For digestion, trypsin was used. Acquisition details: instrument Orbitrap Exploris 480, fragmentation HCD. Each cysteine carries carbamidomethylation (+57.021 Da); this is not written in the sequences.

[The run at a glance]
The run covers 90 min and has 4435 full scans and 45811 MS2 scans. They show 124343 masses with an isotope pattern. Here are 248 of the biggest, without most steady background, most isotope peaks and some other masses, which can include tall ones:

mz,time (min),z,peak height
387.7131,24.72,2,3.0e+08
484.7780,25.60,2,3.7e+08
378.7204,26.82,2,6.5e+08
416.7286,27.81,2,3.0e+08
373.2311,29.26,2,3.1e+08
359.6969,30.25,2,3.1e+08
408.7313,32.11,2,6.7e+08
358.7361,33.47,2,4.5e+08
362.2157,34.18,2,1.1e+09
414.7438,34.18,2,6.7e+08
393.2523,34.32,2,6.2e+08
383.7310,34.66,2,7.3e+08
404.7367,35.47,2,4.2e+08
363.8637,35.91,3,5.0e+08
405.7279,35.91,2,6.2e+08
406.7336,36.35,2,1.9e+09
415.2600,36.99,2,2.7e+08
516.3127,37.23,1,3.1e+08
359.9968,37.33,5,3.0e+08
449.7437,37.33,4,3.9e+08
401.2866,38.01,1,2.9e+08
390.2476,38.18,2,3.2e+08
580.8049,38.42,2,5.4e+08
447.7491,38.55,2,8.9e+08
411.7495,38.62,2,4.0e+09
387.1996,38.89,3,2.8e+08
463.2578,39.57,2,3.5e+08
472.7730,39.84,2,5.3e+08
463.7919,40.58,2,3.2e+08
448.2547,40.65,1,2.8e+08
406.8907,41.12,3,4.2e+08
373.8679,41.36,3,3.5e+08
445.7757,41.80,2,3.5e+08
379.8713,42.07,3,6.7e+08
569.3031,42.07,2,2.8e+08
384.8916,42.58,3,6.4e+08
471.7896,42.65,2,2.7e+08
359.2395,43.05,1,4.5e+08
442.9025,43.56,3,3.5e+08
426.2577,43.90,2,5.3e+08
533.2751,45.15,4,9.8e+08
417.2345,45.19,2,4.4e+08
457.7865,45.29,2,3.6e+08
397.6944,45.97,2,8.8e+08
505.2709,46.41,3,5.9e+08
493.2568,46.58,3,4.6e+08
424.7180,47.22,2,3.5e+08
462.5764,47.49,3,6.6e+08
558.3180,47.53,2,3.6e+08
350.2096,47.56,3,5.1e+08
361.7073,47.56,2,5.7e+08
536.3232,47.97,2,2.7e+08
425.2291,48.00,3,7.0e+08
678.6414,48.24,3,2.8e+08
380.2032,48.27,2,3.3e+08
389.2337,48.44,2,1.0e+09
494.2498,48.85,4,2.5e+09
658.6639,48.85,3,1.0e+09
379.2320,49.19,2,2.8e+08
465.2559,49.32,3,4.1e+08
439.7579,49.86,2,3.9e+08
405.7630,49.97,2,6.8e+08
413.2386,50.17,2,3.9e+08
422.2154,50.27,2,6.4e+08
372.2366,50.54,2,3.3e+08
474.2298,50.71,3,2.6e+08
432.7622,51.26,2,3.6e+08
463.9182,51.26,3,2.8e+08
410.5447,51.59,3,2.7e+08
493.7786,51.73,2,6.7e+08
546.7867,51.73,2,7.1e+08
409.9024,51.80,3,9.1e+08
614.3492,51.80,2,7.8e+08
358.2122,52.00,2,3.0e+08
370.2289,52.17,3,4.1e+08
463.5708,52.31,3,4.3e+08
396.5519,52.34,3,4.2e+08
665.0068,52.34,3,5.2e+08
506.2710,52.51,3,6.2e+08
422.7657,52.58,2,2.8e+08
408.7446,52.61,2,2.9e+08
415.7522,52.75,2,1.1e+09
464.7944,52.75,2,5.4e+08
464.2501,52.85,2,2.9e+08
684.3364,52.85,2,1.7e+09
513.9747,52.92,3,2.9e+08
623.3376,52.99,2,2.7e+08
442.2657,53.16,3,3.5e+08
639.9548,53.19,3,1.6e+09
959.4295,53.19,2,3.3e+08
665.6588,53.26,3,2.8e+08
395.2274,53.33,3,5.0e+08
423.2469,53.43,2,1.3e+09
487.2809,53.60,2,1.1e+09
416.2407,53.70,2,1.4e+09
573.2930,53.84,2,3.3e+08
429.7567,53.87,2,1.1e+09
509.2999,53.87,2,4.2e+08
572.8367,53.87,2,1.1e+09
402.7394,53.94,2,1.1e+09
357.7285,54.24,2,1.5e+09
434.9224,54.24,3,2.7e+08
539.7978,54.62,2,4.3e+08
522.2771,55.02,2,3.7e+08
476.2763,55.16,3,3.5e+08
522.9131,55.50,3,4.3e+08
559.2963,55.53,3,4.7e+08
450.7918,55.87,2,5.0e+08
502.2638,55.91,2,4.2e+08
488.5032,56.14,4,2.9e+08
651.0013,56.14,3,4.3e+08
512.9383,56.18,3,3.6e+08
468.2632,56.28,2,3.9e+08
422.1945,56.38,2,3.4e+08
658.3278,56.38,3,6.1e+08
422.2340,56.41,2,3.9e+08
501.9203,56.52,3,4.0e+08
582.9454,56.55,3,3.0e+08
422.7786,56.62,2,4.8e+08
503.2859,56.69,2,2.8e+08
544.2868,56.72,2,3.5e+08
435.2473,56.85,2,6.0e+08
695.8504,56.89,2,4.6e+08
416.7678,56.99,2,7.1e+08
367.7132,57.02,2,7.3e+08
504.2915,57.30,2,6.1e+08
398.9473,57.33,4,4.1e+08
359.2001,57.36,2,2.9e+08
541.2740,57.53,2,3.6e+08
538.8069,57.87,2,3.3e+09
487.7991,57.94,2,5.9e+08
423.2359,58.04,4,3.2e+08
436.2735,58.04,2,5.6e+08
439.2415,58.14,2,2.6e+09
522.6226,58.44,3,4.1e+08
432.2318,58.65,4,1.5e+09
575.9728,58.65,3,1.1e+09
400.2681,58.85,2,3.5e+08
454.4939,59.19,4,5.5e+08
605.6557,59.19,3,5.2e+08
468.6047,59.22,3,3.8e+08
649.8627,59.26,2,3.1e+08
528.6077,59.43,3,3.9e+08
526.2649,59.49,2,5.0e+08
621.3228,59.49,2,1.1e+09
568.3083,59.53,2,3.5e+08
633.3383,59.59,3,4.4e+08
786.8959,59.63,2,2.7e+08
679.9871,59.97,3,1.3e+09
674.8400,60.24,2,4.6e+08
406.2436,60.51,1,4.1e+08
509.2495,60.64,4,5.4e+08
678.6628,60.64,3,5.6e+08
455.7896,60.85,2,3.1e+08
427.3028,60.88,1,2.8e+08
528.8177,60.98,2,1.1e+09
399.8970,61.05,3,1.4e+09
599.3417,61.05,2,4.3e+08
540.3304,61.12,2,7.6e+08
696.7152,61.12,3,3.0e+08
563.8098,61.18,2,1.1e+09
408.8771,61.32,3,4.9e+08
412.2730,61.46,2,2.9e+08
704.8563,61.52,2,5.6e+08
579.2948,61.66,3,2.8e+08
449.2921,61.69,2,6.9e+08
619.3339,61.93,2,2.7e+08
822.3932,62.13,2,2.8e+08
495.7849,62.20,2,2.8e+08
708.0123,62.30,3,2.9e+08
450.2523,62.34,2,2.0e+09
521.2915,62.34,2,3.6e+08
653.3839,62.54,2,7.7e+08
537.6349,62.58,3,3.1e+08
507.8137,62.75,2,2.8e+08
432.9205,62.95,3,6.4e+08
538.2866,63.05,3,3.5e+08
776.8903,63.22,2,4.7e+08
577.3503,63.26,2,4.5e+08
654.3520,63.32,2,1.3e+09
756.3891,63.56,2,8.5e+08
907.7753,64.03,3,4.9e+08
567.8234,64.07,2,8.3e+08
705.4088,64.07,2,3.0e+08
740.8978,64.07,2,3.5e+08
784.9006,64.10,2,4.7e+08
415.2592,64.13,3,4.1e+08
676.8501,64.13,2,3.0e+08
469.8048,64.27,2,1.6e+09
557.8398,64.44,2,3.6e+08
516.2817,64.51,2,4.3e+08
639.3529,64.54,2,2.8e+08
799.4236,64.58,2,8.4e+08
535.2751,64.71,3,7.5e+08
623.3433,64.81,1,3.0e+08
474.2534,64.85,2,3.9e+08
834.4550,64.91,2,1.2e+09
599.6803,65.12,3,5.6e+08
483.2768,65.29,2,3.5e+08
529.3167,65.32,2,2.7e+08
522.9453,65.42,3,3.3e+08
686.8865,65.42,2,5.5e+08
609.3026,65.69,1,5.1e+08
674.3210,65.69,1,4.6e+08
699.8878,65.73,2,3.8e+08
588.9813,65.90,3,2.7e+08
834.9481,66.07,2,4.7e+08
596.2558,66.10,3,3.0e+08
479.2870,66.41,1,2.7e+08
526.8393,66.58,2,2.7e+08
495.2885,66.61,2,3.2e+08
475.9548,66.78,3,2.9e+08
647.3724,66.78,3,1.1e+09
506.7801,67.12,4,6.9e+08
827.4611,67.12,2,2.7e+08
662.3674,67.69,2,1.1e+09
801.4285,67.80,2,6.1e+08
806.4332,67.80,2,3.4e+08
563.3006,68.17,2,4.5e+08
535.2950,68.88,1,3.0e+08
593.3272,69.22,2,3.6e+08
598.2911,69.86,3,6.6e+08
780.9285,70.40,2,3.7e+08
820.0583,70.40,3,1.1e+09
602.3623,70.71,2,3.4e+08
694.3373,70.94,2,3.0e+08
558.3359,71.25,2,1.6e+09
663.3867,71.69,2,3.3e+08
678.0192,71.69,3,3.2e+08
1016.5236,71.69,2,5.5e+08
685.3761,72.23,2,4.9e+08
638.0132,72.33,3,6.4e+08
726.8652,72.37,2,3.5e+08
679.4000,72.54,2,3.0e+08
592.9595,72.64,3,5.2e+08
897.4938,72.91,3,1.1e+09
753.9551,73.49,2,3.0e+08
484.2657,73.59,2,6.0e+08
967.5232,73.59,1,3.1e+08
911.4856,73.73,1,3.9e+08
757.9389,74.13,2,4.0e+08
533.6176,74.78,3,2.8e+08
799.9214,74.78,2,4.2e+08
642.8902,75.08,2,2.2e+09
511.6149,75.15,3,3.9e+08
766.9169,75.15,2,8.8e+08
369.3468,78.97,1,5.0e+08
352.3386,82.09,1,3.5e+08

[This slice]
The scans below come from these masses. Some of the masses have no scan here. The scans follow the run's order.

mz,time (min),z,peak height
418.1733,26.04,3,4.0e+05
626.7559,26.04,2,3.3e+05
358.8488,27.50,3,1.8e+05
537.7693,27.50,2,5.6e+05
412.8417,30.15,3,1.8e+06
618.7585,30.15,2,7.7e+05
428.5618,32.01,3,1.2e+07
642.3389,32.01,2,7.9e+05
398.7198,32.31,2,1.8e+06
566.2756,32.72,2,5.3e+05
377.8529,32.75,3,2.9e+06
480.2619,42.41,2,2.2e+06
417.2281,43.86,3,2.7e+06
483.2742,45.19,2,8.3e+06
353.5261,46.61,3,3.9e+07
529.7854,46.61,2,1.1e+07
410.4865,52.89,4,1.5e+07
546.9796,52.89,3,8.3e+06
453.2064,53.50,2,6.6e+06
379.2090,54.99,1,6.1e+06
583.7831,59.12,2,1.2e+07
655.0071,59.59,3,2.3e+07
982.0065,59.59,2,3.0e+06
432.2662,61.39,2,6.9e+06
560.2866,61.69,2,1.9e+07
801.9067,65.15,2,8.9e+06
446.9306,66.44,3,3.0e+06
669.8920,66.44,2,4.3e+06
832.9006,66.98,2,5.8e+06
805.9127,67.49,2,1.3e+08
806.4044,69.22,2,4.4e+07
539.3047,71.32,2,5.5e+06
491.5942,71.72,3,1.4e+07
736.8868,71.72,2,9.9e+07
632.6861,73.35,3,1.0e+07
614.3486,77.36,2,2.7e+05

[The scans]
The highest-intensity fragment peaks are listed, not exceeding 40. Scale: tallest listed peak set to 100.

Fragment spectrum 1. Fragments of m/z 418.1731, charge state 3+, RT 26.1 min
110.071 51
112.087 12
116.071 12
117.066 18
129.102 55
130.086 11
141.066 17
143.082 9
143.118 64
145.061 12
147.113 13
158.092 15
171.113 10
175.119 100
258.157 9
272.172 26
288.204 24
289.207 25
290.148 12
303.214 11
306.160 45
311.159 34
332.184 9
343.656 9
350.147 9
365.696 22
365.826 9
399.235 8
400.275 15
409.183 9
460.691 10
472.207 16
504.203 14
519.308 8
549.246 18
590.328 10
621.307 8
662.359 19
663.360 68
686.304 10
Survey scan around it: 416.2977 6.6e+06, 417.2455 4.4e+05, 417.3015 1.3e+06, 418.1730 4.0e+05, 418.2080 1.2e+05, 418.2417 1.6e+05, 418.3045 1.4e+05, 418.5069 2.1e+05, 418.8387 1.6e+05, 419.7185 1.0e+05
Likeliest peptide: GSTSSM(ox)HQDMR - secure
Fragment matches:
* 175.12 = y1 +R
* 306.16 = y2 +M
* 549.25 = y4 +QD
* 686.30 = y5 +H
* 343.66 = y5 2+
* 460.69 = y7 2+ +SM(ox)
* 504.20 = y8 2+ +S
* 145.06 = b2 +GS
* 158.09 = y1-NH3
* 472.21 = y8-CH4SO 2+
* 117.07 = a2
* 110.07 = Imm-H
* 112.09 = Imm-R-NH3

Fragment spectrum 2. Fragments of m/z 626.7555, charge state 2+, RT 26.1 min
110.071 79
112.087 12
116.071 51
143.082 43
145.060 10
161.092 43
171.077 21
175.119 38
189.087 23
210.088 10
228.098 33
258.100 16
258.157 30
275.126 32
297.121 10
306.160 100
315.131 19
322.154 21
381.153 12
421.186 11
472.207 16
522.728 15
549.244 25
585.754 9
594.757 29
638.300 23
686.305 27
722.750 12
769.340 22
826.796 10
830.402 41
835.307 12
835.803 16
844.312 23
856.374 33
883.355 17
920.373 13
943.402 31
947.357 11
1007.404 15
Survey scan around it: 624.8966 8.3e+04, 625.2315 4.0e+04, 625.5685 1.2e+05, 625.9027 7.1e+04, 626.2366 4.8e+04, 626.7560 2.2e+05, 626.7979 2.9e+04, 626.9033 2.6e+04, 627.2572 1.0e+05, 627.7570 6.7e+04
The same neutral mass as scan 1, at another charge and at about the same time. The peaks in common include that scan's b2, y1, y2, y4 and y5.
Likeliest peptide: GSTSSM(ox)HQDMR - secure
Fragment matches:
* 175.12 = y1 +R
* 306.16 = y2 +M
* 421.19 = y3 +D
* 549.24 = y4 +Q
* 686.31 = y5 +H
* 920.37 = y7 +SM(ox)
* 1007.40 = y8 +S
* 145.06 = b2 +GS
* 947.36 = b9
* 769.34 = y6-CH4SO
* 856.37 = y7-CH4SO
* 943.40 = y8-CH4SO
* 228.10 = b3-H2O
* 315.13 = b4-H2O
* 883.36 = b9-CH4SO
* 594.76 = parent-CH4SO 2+
* 381.15 = int(HQD)
* 110.07 = Imm-H
* 112.09 = Imm-R-NH3

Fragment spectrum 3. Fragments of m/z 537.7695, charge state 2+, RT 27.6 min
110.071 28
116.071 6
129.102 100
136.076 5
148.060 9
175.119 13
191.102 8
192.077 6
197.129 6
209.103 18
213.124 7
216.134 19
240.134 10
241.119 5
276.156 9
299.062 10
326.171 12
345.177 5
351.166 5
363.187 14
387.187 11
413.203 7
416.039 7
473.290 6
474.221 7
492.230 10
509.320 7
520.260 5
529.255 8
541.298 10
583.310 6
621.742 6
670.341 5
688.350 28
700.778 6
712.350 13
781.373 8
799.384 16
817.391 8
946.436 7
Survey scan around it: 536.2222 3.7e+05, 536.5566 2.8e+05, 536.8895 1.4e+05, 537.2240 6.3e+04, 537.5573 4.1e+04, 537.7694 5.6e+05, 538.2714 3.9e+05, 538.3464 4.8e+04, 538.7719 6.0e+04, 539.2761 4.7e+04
Likeliest peptide: KEEPVESKE - secure
Fragment matches:
* 148.06 = y1 +E
* 276.16 = y2 +K
* 363.19 = y3 +S
* 492.23 = y4 +E
* 688.35 = y6 +PV
* 817.39 = y7 +E
* 946.44 = y8 +E
* 387.19 = b3 +KEE
* 583.31 = b5 +PV
* 712.35 = b6 +E
* 799.38 = b7 +S
* 345.18 = y3-H2O
* 474.22 = y4-H2O
* 670.34 = y6-H2O
* 240.13 = b2-H2O
* 241.12 = b2-NH3
* 781.37 = b7-H2O
* 529.26 = parent-NH3 2+
* 326.17 = int(EPV)
* 413.20 = int(PVES)
* 541.30 = int(PVESK)

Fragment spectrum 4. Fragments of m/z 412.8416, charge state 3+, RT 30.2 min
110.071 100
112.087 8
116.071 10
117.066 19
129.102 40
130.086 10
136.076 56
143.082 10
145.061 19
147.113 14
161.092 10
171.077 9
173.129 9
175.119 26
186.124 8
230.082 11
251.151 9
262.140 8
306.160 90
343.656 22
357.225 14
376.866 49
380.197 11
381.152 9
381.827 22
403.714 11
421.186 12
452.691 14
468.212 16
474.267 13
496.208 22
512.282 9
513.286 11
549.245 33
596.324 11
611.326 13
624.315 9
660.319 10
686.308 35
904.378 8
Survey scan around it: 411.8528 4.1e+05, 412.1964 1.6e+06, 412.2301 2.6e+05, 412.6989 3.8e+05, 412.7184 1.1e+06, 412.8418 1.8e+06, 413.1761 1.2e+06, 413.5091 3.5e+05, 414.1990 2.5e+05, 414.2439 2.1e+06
Against scan 2, the neutral mass is about 15.99 Da lighter. The peaks in common include scan 2's b2, y1, y2, y3, y4 and y5. Moved by the same mass: scan 2's y7 to 904.38.
Likeliest peptide: GSTSSMHQDMR - secure
Fragment matches:
* 175.12 = y1 +R
* 306.16 = y2 +M
* 421.19 = y3 +D
* 549.25 = y4 +Q
* 686.31 = y5 +H
* 343.66 = y5 2+
* 904.38 = y7 +SM
* 452.69 = y7 2+
* 496.21 = y8 2+ +S
* 145.06 = b2 +GS
* 117.07 = a2
* 381.15 = int(HQD)
* 110.07 = Imm-H
* 112.09 = Imm-R-NH3

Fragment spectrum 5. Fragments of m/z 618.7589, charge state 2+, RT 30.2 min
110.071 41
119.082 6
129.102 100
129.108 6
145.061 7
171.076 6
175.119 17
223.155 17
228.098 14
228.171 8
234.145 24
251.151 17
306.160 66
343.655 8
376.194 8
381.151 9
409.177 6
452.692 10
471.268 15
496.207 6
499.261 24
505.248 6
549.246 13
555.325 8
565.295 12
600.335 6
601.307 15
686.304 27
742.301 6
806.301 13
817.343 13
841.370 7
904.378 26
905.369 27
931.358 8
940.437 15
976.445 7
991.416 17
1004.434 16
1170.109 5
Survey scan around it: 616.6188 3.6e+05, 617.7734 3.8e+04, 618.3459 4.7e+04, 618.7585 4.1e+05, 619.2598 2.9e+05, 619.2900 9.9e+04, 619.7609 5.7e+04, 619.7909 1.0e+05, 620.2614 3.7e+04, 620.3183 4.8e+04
The same neutral mass as scan 4, in a different charge state and at about the same time. The peaks in common include that scan's y1, y2, y4, y5, y5 2+, y7, y7 2+ and y8 2+.
Likeliest peptide: GSTSSMHQDMR - secure
Fragment matches:
* 175.12 = y1 +R
* 306.16 = y2 +M
* 549.25 = y4 +QD
* 686.30 = y5 +H
* 343.66 = y5 2+
* 817.34 = y6 +M
* 409.18 = y6 2+
* 904.38 = y7 +S
* 452.69 = y7 2+
* 991.42 = y8 +S
* 496.21 = y8 2+
* 145.06 = b2 +GS
* 931.36 = b9
* 228.10 = b3-H2O
* 381.15 = int(HQD)
* 110.07 = Imm-H

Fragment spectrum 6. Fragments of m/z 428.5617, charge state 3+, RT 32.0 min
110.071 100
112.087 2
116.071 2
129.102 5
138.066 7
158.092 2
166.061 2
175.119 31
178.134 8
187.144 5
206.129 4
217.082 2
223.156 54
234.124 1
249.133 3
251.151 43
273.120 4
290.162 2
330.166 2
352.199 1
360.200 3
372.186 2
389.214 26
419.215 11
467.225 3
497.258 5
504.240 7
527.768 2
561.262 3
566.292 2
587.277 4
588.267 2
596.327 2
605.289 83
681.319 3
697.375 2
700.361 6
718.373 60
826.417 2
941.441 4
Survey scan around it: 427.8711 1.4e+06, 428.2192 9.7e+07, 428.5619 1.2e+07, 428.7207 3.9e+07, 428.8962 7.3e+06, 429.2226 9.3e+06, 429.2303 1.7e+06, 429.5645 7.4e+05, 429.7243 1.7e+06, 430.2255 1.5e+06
Likeliest peptide: KTIDETVHNAR - secure
Fragment matches:
* 175.12 = y1 +R
* 360.20 = y3 +NA
* 497.26 = y4 +H
* 249.13 = y4 2+
* 596.33 = y5 +V
* 697.38 = y6 +T
* 826.42 = y7 +E
* 941.44 = y8 +D
* 527.77 = y9 2+ +I
* 158.09 = y1-NH3
* 330.17 = int(TID)
* 110.07 = Imm-H
* 112.09 = Imm-R-NH3
Likely also present: HLTDVDR (2+), giving b2 251.15, b3 352.20, y3 389.21, b4 467.23, y4 504.24, b5 566.29, y5 605.29, b6 681.32, y6 718.37

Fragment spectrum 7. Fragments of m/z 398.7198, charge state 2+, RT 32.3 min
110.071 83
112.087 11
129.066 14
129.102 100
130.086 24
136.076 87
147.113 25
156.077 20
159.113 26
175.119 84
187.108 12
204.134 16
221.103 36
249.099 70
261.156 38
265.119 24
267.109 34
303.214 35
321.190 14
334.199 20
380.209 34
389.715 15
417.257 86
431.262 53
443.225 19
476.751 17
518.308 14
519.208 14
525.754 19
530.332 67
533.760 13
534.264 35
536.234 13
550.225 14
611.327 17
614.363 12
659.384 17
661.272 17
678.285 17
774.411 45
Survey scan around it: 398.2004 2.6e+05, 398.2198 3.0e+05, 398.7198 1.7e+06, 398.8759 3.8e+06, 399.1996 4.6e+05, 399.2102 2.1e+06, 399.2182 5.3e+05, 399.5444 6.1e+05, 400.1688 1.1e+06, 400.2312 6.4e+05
Likeliest peptide: EHVGLGGK - secure
Fragment matches:
* 147.11 = y1 +K
* 204.13 = y2 +G
* 261.16 = y3 +G
* 431.26 = y5 +GL
* 530.33 = y6 +V
* 334.20 = y7 2+ +H
* 267.11 = b2 +EH
* 129.10 = y1-H2O
* 130.09 = y1-NH3
* 187.11 = y2-NH3
* 249.10 = b2-H2O
* 389.72 = parent-H2O 2+
* 110.07 = Imm-H

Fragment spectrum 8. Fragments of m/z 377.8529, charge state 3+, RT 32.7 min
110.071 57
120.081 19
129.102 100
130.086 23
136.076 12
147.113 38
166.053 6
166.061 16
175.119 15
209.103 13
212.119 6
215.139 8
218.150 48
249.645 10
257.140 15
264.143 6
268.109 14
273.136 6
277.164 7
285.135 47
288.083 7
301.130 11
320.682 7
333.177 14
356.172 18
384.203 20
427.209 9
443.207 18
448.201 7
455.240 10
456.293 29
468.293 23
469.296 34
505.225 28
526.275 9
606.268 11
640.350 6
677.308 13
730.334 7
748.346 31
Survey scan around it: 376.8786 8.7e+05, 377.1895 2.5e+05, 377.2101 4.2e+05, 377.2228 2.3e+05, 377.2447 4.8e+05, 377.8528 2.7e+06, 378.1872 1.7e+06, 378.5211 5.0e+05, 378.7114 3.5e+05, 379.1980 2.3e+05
Likeliest peptide: VFHAATGDDAK - secure
Fragment matches:
* 147.11 = y1 +K
* 218.15 = y2 +A
* 333.18 = y3 +D
* 448.20 = y4 +D
* 505.23 = y5 +G
* 606.27 = y6 +T
* 677.31 = y7 +A
* 748.35 = y8 +A
* 443.21 = y9 2+ +H
* 384.20 = b3 +VFH
* 455.24 = b4 +A
* 526.28 = b5 +A
* 129.10 = y1-H2O
* 130.09 = y1-NH3
* 730.33 = y8-H2O
* 209.10 = int(HA)
* 257.14 = int(FH-CO)
* 285.14 = int(FH)
* 288.08 = int(GDD)
* 356.17 = int(FHA)
* 427.21 = int(FHAA)
* 110.07 = Imm-H
* 120.08 = Imm-F

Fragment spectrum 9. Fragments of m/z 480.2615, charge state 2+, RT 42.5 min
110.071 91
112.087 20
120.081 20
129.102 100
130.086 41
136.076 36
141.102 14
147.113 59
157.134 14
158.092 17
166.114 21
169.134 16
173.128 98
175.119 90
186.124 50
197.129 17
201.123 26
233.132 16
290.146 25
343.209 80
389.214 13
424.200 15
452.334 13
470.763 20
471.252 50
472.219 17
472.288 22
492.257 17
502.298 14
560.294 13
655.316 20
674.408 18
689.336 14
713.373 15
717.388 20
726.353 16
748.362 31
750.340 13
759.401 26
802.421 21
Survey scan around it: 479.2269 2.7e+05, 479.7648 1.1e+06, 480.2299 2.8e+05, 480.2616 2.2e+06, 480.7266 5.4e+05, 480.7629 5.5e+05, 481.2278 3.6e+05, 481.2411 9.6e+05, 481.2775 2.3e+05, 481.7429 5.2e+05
Likeliest peptide: SLEQLNAGK - secure
Fragment matches:
* 147.11 = y1 +K
* 389.21 = y4 +NAG
* 502.30 = y5 +L
* 759.40 = y7 +EQ
* 201.12 = b2 +SL
* 129.10 = y1-H2O
* 130.09 = y1-NH3
* 186.12 = y2-H2O
* 173.13 = a2
* 471.25 = parent-H2O 2+

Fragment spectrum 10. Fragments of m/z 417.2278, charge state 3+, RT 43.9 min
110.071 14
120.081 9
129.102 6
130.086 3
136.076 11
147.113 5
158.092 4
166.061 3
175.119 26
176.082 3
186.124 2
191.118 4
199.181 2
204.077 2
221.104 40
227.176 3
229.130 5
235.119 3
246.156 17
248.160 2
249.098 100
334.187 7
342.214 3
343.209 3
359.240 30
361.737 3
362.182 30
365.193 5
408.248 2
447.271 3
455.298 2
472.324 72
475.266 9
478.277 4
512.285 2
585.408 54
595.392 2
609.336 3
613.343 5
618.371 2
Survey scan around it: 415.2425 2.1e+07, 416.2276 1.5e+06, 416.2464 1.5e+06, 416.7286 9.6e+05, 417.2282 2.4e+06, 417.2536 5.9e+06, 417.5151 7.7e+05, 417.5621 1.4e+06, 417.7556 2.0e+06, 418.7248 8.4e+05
Likeliest peptide: HGGILYPHVEK - probable
Fragment matches:
* 147.11 = y1 +K
* 512.29 = y4 +HVE
* 609.34 = y5 +P
* 365.19 = b4
* 478.28 = b5 +L
* 129.10 = y1-H2O
* 130.09 = y1-NH3
* 110.07 = Imm-H
* 136.08 = Imm-Y

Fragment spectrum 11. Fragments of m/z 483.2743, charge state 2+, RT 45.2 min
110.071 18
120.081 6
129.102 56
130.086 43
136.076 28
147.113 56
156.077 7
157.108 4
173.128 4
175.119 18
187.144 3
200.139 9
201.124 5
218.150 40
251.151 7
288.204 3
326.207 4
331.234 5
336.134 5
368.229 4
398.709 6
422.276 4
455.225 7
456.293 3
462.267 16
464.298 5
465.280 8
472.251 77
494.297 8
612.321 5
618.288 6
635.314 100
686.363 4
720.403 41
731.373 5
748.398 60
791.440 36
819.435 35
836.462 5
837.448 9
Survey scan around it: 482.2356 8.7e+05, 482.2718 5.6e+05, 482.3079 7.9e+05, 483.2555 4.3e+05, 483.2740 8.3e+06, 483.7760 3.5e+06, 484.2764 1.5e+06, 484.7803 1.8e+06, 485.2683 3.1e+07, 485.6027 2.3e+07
Likeliest peptide: RISDYLAK - secure
Fragment matches:
* 147.11 = y1 +K
* 218.15 = y2 +A
* 331.23 = y3 +L
* 494.30 = y4 +Y
* 472.25 = b4
* 635.31 = b5 +Y
* 748.40 = b6 +L
* 819.44 = b7 +A
* 129.10 = y1-H2O
* 130.09 = y1-NH3
* 200.14 = y2-H2O
* 201.12 = y2-NH3
* 455.23 = b4-NH3
* 618.29 = b5-NH3
* 731.37 = b6-NH3
* 720.40 = a6
* 791.44 = a7
* 136.08 = Imm-Y

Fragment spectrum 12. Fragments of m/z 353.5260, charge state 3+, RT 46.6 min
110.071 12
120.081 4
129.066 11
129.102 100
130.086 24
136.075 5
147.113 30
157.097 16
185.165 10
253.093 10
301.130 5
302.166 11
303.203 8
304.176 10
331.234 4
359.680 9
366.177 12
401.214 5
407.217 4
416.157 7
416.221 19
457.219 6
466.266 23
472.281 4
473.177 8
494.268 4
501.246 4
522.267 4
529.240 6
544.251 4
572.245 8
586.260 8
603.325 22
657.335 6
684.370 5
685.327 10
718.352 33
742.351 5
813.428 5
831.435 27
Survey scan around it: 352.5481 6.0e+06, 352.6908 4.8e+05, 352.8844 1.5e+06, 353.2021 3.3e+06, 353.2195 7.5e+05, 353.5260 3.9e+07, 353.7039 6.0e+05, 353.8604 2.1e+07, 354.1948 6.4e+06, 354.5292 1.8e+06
Likeliest peptide: AGVLDHYGVK - secure
Fragment matches:
* 147.11 = y1 +K
* 303.20 = y3 +GV
* 466.27 = y4 +Y
* 603.33 = y5 +H
* 302.17 = y5 2+
* 718.35 = y6 +D
* 359.68 = y6 2+
* 831.44 = y7 +L
* 416.22 = y7 2+
* 494.27 = y9 2+ +GV
* 129.07 = b2 +AG
* 129.10 = y1-H2O
* 130.09 = y1-NH3
* 813.43 = y7-H2O
* 407.22 = y7-H2O 2+
* 157.10 = int(GV)
* 253.09 = int(DH)
* 301.13 = int(HY)
* 366.18 = int(LDH)
* 416.16 = int(DHY)
* 457.22 = int(HYGV)
* 473.18 = int(DHYG)
* 529.24 = int(LDHY)
* 110.07 = Imm-H
* 136.08 = Imm-Y

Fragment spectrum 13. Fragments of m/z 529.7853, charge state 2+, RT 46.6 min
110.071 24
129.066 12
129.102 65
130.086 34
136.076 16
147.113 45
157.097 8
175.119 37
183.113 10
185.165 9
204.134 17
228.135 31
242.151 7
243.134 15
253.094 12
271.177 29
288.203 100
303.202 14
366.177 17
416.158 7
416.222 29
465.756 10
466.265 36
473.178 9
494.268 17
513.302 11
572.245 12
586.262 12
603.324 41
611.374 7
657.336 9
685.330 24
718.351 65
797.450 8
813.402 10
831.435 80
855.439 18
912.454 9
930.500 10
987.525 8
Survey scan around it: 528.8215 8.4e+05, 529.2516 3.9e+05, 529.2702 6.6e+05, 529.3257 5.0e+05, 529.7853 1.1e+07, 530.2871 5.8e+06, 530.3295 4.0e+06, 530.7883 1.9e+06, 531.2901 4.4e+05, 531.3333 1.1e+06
The same neutral mass as scan 12, in a different charge state and at about the same time. Shared peaks include that scan's y1, y3, y4, y5, y6, y7, y7 2+ and y9 2+.
Likeliest peptide: AGVLDHYGVK - secure
Fragment matches:
* 147.11 = y1 +K
* 303.20 = y3 +GV
* 466.27 = y4 +Y
* 603.32 = y5 +H
* 718.35 = y6 +D
* 831.44 = y7 +L
* 416.22 = y7 2+
* 930.50 = y8 +V
* 465.76 = y8 2+
* 987.53 = y9 +G
* 494.27 = y9 2+
* 129.07 = b2 +AG
* 228.14 = b3 +V
* 912.45 = b9
* 129.10 = y1-H2O
* 130.09 = y1-NH3
* 157.10 = int(GV)
* 253.09 = int(DH)
* 366.18 = int(LDH)
* 416.16 = int(DHY)
* 473.18 = int(DHYG)
* 110.07 = Imm-H
* 136.08 = Imm-Y

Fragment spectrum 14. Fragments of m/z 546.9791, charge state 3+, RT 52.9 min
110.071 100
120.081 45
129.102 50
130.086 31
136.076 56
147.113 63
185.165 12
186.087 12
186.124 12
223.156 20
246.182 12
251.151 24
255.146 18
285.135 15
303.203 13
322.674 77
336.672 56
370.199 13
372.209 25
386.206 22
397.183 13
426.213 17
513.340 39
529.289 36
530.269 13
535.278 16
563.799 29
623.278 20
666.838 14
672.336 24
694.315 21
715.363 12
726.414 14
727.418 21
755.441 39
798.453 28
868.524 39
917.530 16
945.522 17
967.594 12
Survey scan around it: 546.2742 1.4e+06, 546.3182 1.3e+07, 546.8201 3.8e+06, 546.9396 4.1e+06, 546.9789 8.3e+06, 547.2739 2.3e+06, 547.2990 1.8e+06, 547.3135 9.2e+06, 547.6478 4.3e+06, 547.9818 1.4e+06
Likeliest peptide: HLHFHVIGGQPLGVK - secure
Fragment matches:
* 147.11 = y1 +K
* 246.18 = y2 +V
* 303.20 = y3 +G
* 513.34 = y5 +PL
* 755.44 = y8 +GGQ
* 868.52 = y9 +I
* 967.59 = y10 +V
* 251.15 = b2 +HL
* 535.28 = b4 +HF
* 672.34 = b5 +H
* 336.67 = b5 2+
* 386.21 = b6 2+ +V
* 563.80 = b10 2+
* 129.10 = y1-H2O
* 130.09 = y1-NH3
* 370.20 = b3-H2O
* 223.16 = a2
* 186.09 = int(GQ)
* 285.14 = int(HF)
* 110.07 = Imm-H
* 120.08 = Imm-F

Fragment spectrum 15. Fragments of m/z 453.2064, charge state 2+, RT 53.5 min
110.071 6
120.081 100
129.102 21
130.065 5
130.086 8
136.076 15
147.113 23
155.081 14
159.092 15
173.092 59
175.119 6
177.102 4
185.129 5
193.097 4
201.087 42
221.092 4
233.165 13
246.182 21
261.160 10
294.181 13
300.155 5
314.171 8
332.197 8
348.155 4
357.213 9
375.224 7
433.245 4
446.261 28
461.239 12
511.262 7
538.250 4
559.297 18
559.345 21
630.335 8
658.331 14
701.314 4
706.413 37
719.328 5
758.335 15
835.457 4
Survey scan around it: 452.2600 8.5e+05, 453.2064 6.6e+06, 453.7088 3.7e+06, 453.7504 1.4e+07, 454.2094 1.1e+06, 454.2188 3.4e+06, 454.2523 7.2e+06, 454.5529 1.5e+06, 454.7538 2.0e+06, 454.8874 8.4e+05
Likeliest peptide: FGYEDFK - secure
Fragment matches:
* 147.11 = y1 +K
* 294.18 = y2 +F
* 538.25 = y4 +ED
* 701.31 = y5 +Y
* 758.34 = y6 +G
* 129.10 = y1-H2O
* 130.09 = y1-NH3
* 177.10 = a2
* 120.08 = Imm-F
* 136.08 = Imm-Y
Likely also present: AEFLAEVK (2+), giving b2 201.09, y2 246.18, b3 348.16, y3 375.22, y4 446.26, b4 461.24, y5 559.35, y6 706.41, y7 835.46

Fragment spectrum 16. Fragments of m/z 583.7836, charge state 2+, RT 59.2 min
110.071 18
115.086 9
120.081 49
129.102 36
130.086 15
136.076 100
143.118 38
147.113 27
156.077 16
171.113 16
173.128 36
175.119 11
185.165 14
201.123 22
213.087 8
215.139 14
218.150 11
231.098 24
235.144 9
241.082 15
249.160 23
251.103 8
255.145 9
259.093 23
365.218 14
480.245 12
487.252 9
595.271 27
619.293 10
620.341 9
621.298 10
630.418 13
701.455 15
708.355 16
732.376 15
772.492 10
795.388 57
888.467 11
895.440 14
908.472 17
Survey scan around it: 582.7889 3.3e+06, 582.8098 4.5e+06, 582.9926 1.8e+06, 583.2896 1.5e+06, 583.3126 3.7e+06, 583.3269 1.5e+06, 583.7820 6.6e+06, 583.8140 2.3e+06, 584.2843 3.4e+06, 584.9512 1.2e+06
Likeliest peptide: EEISIDDFAK - secure
Fragment matches:
* 147.11 = y1 +K
* 218.15 = y2 +A
* 365.22 = y3 +F
* 480.25 = y4 +D
* 595.27 = y5 +D
* 708.36 = y6 +I
* 795.39 = y7 +S
* 908.47 = y8 +I
* 259.09 = b2 +EE
* 129.10 = y1-H2O
* 130.09 = y1-NH3
* 201.12 = y2-NH3
* 241.08 = b2-H2O
* 231.10 = a2
* 120.08 = Imm-F
Likely also present: KKDDPIDYAAGVTLLK (3+), giving b4 487.25, y6 630.42, y7 701.46, y8 772.49

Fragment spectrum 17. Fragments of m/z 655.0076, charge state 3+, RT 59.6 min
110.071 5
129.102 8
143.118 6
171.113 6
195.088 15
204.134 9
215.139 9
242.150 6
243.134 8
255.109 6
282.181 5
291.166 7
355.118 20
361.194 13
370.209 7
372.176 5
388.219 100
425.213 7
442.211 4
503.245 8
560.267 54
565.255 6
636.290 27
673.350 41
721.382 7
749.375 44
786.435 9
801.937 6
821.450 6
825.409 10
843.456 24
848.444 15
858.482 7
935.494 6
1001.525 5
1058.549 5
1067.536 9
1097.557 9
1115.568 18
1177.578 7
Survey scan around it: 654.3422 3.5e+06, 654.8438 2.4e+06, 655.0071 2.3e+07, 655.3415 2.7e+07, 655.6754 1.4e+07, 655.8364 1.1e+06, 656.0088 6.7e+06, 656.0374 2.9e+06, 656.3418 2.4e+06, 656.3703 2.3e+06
Likeliest peptide: GHCPIALVGGGTGLIGDPSGK - secure
Fragment matches:
* 204.13 = y2 +GK
* 291.17 = y3 +S
* 388.22 = y4 +P
* 503.25 = y5 +D
* 560.27 = y6 +G
* 673.35 = y7 +I
* 786.44 = y8 +L
* 843.46 = y9 +G
* 1001.53 = y11 +GT
* 1058.55 = y12 +G
* 1115.57 = y13 +G
* 195.09 = b2 +GH
* 355.12 = b3 +C
* 565.26 = b5 +PI
* 636.29 = b6 +A
* 749.38 = b7 +L
* 848.44 = b8 +V
* 1177.58 = b13
* 129.10 = y1-H2O
* 370.21 = y4-H2O
* 1097.56 = y13-H2O
* 721.38 = a7
* 143.12 = int(GL-CO)
* 171.11 = int(GL)
* 282.18 = int(PIA)
* 442.21 = int(CPIA)
* 110.07 = Imm-H

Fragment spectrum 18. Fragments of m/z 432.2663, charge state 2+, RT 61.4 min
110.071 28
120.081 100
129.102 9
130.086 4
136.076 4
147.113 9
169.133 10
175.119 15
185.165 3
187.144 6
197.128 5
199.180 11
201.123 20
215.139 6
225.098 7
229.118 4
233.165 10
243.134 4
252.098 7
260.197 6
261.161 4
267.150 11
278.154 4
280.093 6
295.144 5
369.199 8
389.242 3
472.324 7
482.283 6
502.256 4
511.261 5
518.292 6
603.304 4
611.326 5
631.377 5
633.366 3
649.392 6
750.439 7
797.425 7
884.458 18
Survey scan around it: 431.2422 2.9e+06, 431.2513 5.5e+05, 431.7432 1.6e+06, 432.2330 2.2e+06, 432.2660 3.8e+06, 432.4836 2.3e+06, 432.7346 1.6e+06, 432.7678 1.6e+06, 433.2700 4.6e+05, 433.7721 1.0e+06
Likeliest peptide: ITFIELK - probable
Fragment matches:
* 147.11 = y1 +K
* 260.20 = y2 +L
* 389.24 = y3 +E
* 649.39 = y5 +FI
* 750.44 = y6 +T
* 215.14 = b2 +IT
* 129.10 = y1-H2O
* 130.09 = y1-NH3
* 631.38 = y5-H2O
* 197.13 = b2-H2O
* 187.14 = a2
* 120.08 = Imm-F

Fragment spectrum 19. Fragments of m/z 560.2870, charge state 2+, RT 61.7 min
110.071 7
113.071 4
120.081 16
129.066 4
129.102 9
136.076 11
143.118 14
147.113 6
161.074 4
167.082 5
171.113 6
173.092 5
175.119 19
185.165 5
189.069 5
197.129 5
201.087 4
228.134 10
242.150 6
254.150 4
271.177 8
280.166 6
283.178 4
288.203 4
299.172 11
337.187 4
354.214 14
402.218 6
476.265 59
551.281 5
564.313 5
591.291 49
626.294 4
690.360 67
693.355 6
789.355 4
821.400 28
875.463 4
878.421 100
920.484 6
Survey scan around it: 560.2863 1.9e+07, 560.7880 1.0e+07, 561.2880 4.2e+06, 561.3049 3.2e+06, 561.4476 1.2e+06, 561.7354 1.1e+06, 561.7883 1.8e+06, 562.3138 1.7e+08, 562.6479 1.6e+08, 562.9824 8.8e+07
Likeliest peptide: AGLGMVDGMLR - secure
Fragment matches:
* 175.12 = y1 +R
* 288.20 = y2 +L
* 476.27 = y4 +GM
* 591.29 = y5 +D
* 690.36 = y6 +V
* 821.40 = y7 +M
* 878.42 = y8 +G
* 129.07 = b2 +AG
* 242.15 = b3 +L
* 299.17 = b4 +G
* 271.18 = y2-NH3
* 402.22 = y3-NH3
* 626.29 = b7-H2O
* 551.28 = parent-H2O 2+
* 143.12 = int(GL-CO)
* 161.07 = int(GM-CO)
* 171.11 = int(GL)
* 189.07 = int(GM)
* 228.13 = int(GLG)

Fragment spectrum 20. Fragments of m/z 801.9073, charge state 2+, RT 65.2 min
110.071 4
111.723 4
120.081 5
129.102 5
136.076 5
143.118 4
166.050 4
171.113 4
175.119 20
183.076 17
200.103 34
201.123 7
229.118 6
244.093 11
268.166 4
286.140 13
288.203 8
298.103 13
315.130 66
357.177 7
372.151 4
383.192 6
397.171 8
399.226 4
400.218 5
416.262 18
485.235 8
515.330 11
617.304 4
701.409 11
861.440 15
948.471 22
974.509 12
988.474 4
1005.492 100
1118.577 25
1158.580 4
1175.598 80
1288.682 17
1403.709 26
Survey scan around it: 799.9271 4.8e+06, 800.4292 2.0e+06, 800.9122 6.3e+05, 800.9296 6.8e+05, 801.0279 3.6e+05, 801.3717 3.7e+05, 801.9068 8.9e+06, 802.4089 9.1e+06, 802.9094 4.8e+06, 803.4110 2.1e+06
Likeliest peptide: AQDLGLGSCWVQIR - secure
Fragment matches:
* 175.12 = y1 +R
* 288.20 = y2 +I
* 416.26 = y3 +Q
* 515.33 = y4 +V
* 701.41 = y5 +W
* 861.44 = y6 +C
* 948.47 = y7 +S
* 1005.49 = y8 +G
* 1118.58 = y9 +L
* 1175.60 = y10 +G
* 1288.68 = y11 +L
* 1403.71 = y12 +D
* 200.10 = b2 +AQ
* 315.13 = b3 +D
* 485.24 = b5 +LG
* 988.47 = y8-NH3
* 1158.58 = y10-NH3
* 183.08 = b2-NH3
* 298.10 = b3-NH3
* 143.12 = int(LG-CO)
* 171.11 = int(LG)
* 201.12 = int(DL-CO)
* 229.12 = int(DL)
* 244.09 = int(QD)
* 286.14 = int(DLG)
* 357.18 = int(QDL)
* 399.23 = int(DLGL)

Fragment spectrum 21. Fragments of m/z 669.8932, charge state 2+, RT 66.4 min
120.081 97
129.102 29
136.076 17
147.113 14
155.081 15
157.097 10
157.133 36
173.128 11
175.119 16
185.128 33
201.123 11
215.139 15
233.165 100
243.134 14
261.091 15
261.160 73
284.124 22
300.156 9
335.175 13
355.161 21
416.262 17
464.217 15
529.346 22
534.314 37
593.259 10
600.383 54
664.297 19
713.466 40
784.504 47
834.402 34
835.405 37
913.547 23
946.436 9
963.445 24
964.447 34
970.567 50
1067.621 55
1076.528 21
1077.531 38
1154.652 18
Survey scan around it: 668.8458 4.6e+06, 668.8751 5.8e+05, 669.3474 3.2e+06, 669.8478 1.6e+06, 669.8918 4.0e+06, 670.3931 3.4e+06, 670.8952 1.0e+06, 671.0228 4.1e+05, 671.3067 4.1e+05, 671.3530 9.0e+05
Likeliest peptide: ALSPGEALAIIQR - secure
Fragment matches:
* 175.12 = y1 +R
* 416.26 = y3 +IQ
* 529.35 = y4 +I
* 600.38 = y5 +A
* 713.47 = y6 +L
* 784.50 = y7 +A
* 913.55 = y8 +E
* 970.57 = y9 +G
* 1067.62 = y10 +P
* 534.31 = y10 2+
* 1154.65 = y11 +S
* 185.13 = b2 +AL
* 157.13 = a2
* 284.12 = int(PGE)
* 355.16 = int(PGEA)
Likely also present: LFLEGLAEEGMK (2+), giving y1 147.11, b2 261.16, y3 335.18, y4 464.22, y5 593.26, y6 664.30, y8 834.40, y9 963.45, y10 1076.53

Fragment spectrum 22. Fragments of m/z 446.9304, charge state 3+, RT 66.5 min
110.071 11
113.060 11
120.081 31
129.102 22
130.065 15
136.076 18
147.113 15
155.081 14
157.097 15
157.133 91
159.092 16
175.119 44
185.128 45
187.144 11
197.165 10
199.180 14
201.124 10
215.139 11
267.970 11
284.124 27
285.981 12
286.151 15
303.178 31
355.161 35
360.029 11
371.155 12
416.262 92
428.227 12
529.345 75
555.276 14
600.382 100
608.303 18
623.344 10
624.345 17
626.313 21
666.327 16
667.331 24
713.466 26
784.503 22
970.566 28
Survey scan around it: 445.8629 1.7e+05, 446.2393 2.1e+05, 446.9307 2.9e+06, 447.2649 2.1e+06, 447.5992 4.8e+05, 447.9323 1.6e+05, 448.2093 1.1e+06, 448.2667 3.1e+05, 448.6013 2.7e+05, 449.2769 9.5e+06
Same neutral mass as scan 21, at another charge and at about the same time. The peaks in common include that scan's b2, y1, y3, y4, y5, y6, y7 and y9.
Likeliest peptide: ALSPGEALAIIQR - secure
Fragment matches:
* 175.12 = y1 +R
* 303.18 = y2 +Q
* 416.26 = y3 +I
* 529.35 = y4 +I
* 600.38 = y5 +A
* 713.47 = y6 +L
* 784.50 = y7 +A
* 970.57 = y9 +GE
* 185.13 = b2 +AL
* 555.28 = b6
* 626.31 = b7 +A
* 286.15 = y2-NH3
* 608.30 = b7-H2O
* 157.13 = a2
* 155.08 = int(PG)
* 201.12 = int(LS)
* 284.12 = int(PGE)
* 355.16 = int(PGEA)
* 371.16 = int(SPGE)

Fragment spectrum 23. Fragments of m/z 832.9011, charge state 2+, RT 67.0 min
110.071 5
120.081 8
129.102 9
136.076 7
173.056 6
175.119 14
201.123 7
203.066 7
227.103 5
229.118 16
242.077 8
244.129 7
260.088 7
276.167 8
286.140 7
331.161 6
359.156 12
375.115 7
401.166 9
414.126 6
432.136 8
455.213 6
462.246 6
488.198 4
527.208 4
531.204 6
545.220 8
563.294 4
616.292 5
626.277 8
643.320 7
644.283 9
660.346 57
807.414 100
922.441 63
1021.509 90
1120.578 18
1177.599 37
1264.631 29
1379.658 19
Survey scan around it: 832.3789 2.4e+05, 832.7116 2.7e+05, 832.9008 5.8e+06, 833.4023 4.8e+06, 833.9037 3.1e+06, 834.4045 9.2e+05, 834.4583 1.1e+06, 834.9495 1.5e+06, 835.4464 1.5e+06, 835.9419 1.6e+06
Likeliest peptide: GDIDSGVVDFPTWTR - secure
Fragment matches:
* 175.12 = y1 +R
* 276.17 = y2 +T
* 462.25 = y3 +W
* 563.29 = y4 +T
* 660.35 = y5 +P
* 807.41 = y6 +F
* 922.44 = y7 +D
* 1021.51 = y8 +V
* 1120.58 = y9 +V
* 1177.60 = y10 +G
* 1264.63 = y11 +S
* 1379.66 = y12 +D
* 173.06 = b2 +GD
* 286.14 = b3 +I
* 401.17 = b4 +D
* 488.20 = b5 +S
* 545.22 = b6 +G
* 644.28 = b7 +V
* 643.32 = y5-NH3
* 527.21 = b6-H2O
* 626.28 = b7-H2O
* 616.29 = a7
* 201.12 = int(DI-CO)
* 203.07 = int(DS)
* 229.12 = int(DI)
* 242.08 = int(DSG-H2O)
* 244.13 = int(SGV)
* 260.09 = int(DSG)
* 359.16 = int(DSGV)
* 120.08 = Imm-F

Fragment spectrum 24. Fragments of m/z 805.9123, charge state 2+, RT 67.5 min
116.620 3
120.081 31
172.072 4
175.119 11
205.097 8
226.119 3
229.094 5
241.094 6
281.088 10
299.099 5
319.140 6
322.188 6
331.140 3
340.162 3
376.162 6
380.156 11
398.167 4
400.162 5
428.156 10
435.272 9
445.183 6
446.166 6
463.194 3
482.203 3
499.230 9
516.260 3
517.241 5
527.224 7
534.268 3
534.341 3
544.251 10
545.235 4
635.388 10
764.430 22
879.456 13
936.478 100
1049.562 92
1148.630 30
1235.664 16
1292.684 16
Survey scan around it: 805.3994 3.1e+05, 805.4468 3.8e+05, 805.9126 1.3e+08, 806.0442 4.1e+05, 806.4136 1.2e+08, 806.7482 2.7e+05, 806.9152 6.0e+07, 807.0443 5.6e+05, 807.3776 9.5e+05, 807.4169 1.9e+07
Likeliest peptide: FGNGSVLGDETVLFR - secure
Fragment matches:
* 175.12 = y1 +R
* 322.19 = y2 +F
* 435.27 = y3 +L
* 534.34 = y4 +V
* 635.39 = y5 +T
* 764.43 = y6 +E
* 879.46 = y7 +D
* 936.48 = y8 +G
* 1049.56 = y9 +L
* 1148.63 = y10 +V
* 1235.66 = y11 +S
* 1292.68 = y12 +G
* 205.10 = b2 +FG
* 319.14 = b3 +N
* 376.16 = b4 +G
* 463.19 = b5 +S
* 445.18 = b5-H2O
* 446.17 = b5-NH3
* 544.25 = b6-H2O
* 545.24 = b6-NH3
* 172.07 = int(GN)
* 229.09 = int(GNG)
* 120.08 = Imm-F

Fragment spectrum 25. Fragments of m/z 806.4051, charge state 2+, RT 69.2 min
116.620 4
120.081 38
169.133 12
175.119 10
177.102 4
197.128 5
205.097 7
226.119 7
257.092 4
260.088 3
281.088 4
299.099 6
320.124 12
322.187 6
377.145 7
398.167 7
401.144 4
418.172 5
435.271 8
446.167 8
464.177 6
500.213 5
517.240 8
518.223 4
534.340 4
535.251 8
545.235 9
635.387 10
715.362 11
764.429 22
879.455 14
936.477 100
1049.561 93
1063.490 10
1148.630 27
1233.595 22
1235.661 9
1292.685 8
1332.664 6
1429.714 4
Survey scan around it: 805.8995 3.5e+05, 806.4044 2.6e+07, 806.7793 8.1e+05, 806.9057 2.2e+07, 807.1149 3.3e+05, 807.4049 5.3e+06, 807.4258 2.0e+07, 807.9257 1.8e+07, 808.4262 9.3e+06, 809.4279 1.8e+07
Compared with scan 24, this peptide measures about 0.99 Da heavier. Recurring here: that scan's y5, y6, y7, y8, y9, y10, y11 and y12. Moved by the same mass: scan 24's b3 to 320.12, b4 to 377.15, b5 to 464.18.
Likeliest peptide: FGN(deam)GSVLGDETVLFR - secure
Fragment matches:
* 175.12 = y1 +R
* 322.19 = y2 +F
* 435.27 = y3 +L
* 534.34 = y4 +V
* 635.39 = y5 +T
* 764.43 = y6 +E
* 879.46 = y7 +D
* 936.48 = y8 +G
* 1049.56 = y9 +L
* 1148.63 = y10 +V
* 1235.66 = y11 +S
* 1292.69 = y12 +G
* 205.10 = b2 +FG
* 320.12 = b3 +N(deam)
* 377.15 = b4 +G
* 464.18 = b5 +S
* 446.17 = b5-H2O
* 545.24 = b6-H2O
* 177.10 = a2
* 260.09 = int(N(deam)GS)
* 120.08 = Imm-F

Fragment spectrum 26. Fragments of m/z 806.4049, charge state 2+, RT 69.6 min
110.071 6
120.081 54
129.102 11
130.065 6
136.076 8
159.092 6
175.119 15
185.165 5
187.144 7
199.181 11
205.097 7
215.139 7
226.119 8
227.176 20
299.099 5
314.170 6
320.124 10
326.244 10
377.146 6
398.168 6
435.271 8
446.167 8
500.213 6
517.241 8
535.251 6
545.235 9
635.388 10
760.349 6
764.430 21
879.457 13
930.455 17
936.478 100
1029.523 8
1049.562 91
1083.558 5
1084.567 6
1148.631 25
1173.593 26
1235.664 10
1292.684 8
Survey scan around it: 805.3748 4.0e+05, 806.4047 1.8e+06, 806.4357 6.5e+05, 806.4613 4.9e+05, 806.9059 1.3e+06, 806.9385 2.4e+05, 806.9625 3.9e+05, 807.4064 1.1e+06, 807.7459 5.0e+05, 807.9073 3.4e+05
The same precursor as scan 25 and at about the same time. The peaks in common include that scan's y5, y6, y7, y8, y9, y10, y11 and y12.
Likeliest peptide: FGN(deam)GSVLGDETVLFR - secure
Fragment matches:
* 175.12 = y1 +R
* 435.27 = y3 +LF
* 635.39 = y5 +TV
* 764.43 = y6 +E
* 879.46 = y7 +D
* 936.48 = y8 +G
* 1049.56 = y9 +L
* 1148.63 = y10 +V
* 1235.66 = y11 +S
* 1292.68 = y12 +G
* 205.10 = b2 +FG
* 320.12 = b3 +N(deam)
* 377.15 = b4 +G
* 446.17 = b5-H2O
* 545.24 = b6-H2O
* 120.08 = Imm-F

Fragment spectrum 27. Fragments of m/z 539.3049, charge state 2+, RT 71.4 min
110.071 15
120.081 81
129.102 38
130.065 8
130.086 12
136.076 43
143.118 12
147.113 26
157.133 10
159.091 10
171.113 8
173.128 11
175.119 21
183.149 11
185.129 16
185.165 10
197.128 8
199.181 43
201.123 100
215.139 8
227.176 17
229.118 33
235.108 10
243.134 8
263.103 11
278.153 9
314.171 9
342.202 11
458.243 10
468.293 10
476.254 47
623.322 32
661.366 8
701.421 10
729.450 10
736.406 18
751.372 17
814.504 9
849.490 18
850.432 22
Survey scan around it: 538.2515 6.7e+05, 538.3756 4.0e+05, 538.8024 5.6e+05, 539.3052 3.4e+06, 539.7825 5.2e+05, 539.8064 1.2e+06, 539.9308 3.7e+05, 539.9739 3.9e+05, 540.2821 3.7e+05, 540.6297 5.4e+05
Likeliest peptide: DILLFPTMK - secure
Fragment matches:
* 147.11 = y1 +K
* 278.15 = y2 +M
* 476.25 = y4 +PT
* 623.32 = y5 +F
* 736.41 = y6 +L
* 849.49 = y7 +L
* 229.12 = b2 +DI
* 342.20 = b3 +L
* 129.10 = y1-H2O
* 130.09 = y1-NH3
* 458.24 = y4-H2O
* 201.12 = a2
* 199.18 = int(IL-CO)
* 227.18 = int(IL)
* 120.08 = Imm-F

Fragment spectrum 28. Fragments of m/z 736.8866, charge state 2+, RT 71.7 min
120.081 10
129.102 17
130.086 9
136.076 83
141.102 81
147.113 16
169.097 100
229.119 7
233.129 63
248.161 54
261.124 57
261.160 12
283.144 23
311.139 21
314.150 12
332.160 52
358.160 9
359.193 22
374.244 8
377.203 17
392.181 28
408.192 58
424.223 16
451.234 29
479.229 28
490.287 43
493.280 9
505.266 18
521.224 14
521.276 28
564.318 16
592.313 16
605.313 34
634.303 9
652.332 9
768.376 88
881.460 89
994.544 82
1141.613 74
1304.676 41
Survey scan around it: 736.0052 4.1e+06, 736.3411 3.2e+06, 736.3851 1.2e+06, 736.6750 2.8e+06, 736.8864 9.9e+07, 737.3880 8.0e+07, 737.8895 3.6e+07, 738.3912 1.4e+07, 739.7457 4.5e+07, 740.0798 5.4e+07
Likeliest peptide: APYFLIYDLETK - secure
Fragment matches:
* 147.11 = y1 +K
* 248.16 = y2 +T
* 377.20 = y3 +E
* 490.29 = y4 +L
* 605.31 = y5 +D
* 768.38 = y6 +Y
* 881.46 = y7 +I
* 994.54 = y8 +L
* 1141.61 = y9 +F
* 1304.68 = y10 +Y
* 169.10 = b2 +AP
* 332.16 = b3 +Y
* 479.23 = b4 +F
* 592.31 = b5 +L
* 129.10 = y1-H2O
* 130.09 = y1-NH3
* 359.19 = y3-H2O
* 314.15 = b3-H2O
* 141.10 = a2
* 451.23 = a4
* 564.32 = a5
* 229.12 = int(DL)
* 233.13 = int(PY-CO)
* 261.12 = int(PY)
* 261.16 = int(FL)
* 283.14 = int(YF-CO)
* 311.14 = int(YF)
* 358.16 = int(DLE)
* 374.24 = int(FLI)
* 392.18 = int(IYD)
* 408.19 = int(PYF)
* 424.22 = int(YFL)
* 505.27 = int(LIYD)
* 521.22 = int(YDLE)
* 521.28 = int(PYFL)
* 120.08 = Imm-F
* 136.08 = Imm-Y

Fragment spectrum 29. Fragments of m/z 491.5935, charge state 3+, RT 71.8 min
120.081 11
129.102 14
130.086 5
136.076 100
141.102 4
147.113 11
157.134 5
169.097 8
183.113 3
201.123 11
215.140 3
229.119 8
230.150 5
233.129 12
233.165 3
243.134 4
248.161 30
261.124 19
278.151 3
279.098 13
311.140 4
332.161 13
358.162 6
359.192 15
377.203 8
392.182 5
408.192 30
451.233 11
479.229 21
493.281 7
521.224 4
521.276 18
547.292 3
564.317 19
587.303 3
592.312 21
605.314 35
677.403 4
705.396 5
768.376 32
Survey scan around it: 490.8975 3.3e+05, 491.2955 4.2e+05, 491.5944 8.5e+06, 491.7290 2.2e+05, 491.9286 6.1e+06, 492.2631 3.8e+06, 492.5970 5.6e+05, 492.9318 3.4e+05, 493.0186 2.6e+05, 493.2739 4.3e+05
Same neutral mass as scan 28, at another charge and at about the same time. Recurring here: that scan's b3, b4, b5, y1, y2, y3, y5 and y6.
Likeliest peptide: APYFLIYDLETK - secure
Fragment matches:
* 147.11 = y1 +K
* 248.16 = y2 +T
* 377.20 = y3 +E
* 605.31 = y5 +DL
* 768.38 = y6 +Y
* 169.10 = b2 +AP
* 332.16 = b3 +Y
* 479.23 = b4 +F
* 592.31 = b5 +L
* 705.40 = b6 +I
* 129.10 = y1-H2O
* 130.09 = y1-NH3
* 230.15 = y2-H2O
* 359.19 = y3-H2O
* 587.30 = y5-H2O
* 141.10 = a2
* 451.23 = a4
* 564.32 = a5
* 677.40 = a6
* 201.12 = int(DL-CO)
* 215.14 = int(LE-CO)
* 229.12 = int(DL)
* 233.13 = int(PY-CO)
* 243.13 = int(LE)
* 261.12 = int(PY)
* 279.10 = int(YD)
* 311.14 = int(YF)
* 358.16 = int(DLE)
* 392.18 = int(IYD)
* 408.19 = int(PYF)
* 521.22 = int(YDLE)
* 521.28 = int(PYFL)
* 120.08 = Imm-F
* 136.08 = Imm-Y

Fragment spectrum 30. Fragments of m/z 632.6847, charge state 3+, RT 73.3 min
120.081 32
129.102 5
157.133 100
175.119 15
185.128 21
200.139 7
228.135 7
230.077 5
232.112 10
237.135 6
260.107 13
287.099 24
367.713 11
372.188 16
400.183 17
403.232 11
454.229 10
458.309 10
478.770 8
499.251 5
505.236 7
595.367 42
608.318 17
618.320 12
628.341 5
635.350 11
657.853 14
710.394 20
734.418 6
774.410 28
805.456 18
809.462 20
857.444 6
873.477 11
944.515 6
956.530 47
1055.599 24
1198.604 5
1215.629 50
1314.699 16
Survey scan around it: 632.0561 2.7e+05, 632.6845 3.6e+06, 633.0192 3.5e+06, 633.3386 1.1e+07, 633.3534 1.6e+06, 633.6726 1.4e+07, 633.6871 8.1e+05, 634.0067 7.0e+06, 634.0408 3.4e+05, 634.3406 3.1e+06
Likeliest peptide: HVPSTLVAFAVGVLNTDR - secure
Fragment matches:
* 175.12 = y1 +R
* 505.24 = y4 +NTD
* 618.32 = y5 +L
* 774.41 = y7 +GV
* 873.48 = y8 +V
* 944.52 = y9 +A
* 237.14 = b2 +HV
* 635.35 = b6
* 734.42 = b7 +V
* 367.71 = b7 2+
* 805.46 = b8 +A
* 403.23 = b8 2+
* 228.14 = int(AVG)
* 120.08 = Imm-F

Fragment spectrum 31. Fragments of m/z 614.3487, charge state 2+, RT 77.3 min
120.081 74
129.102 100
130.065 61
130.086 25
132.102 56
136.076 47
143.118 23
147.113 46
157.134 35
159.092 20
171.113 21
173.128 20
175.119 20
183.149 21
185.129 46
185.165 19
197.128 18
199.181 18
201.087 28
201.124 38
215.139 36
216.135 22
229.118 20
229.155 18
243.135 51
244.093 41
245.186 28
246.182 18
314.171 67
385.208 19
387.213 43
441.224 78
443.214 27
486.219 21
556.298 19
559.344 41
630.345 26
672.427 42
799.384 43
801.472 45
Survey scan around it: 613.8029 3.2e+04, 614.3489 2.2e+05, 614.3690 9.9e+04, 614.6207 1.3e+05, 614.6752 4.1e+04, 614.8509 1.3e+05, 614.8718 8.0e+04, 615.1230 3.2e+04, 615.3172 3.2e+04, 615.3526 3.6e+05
Likeliest peptide: GADIEIEAIAII - favoured
Fragment matches:
* 132.10 = y1 +I
* 245.19 = y2 +I
* 244.09 = b3 +GAD
* 486.22 = b5 +IE
* 799.38 = b8 +IEA

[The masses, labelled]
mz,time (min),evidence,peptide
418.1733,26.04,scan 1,GSTSSM(ox)HQDMR
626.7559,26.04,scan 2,GSTSSM(ox)HQDMR
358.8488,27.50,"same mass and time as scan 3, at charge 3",KEEPVESKE
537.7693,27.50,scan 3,KEEPVESKE
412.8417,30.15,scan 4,GSTSSMHQDMR
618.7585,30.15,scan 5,GSTSSMHQDMR
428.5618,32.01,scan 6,KTIDETVHNAR
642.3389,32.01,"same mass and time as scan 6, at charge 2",KTIDETVHNAR
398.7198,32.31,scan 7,EHVGLGGK
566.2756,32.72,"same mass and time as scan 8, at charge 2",VFHAATGDDAK
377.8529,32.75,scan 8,VFHAATGDDAK
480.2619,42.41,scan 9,SLEQLNAGK
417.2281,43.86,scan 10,HGGILYPHVEK
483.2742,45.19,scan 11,RISDYLAK
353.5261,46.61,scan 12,AGVLDHYGVK
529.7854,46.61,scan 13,AGVLDHYGVK
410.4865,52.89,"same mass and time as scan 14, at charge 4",HLHFHVIGGQPLGVK
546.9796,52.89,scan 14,HLHFHVIGGQPLGVK
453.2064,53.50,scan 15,FGYEDFK
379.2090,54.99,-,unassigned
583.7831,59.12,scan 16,EEISIDDFAK
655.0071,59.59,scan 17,GHCPIALVGGGTGLIGDPSGK
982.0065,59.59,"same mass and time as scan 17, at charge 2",GHCPIALVGGGTGLIGDPSGK
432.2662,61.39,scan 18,ITFIELK
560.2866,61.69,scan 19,AGLGMVDGMLR
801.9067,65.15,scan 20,AQDLGLGSCWVQIR
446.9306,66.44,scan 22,ALSPGEALAIIQR
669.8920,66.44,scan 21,ALSPGEALAIIQR
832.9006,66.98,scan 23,GDIDSGVVDFPTWTR
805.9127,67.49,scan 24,FGNGSVLGDETVLFR
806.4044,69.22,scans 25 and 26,FGN(deam)GSVLGDETVLFR
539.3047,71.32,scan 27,DILLFPTMK
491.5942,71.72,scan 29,APYFLIYDLETK
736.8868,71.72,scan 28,APYFLIYDLETK
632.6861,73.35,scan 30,HVPSTLVAFAVGVLNTDR
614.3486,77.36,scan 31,GADIEIEAIAII (uncertain)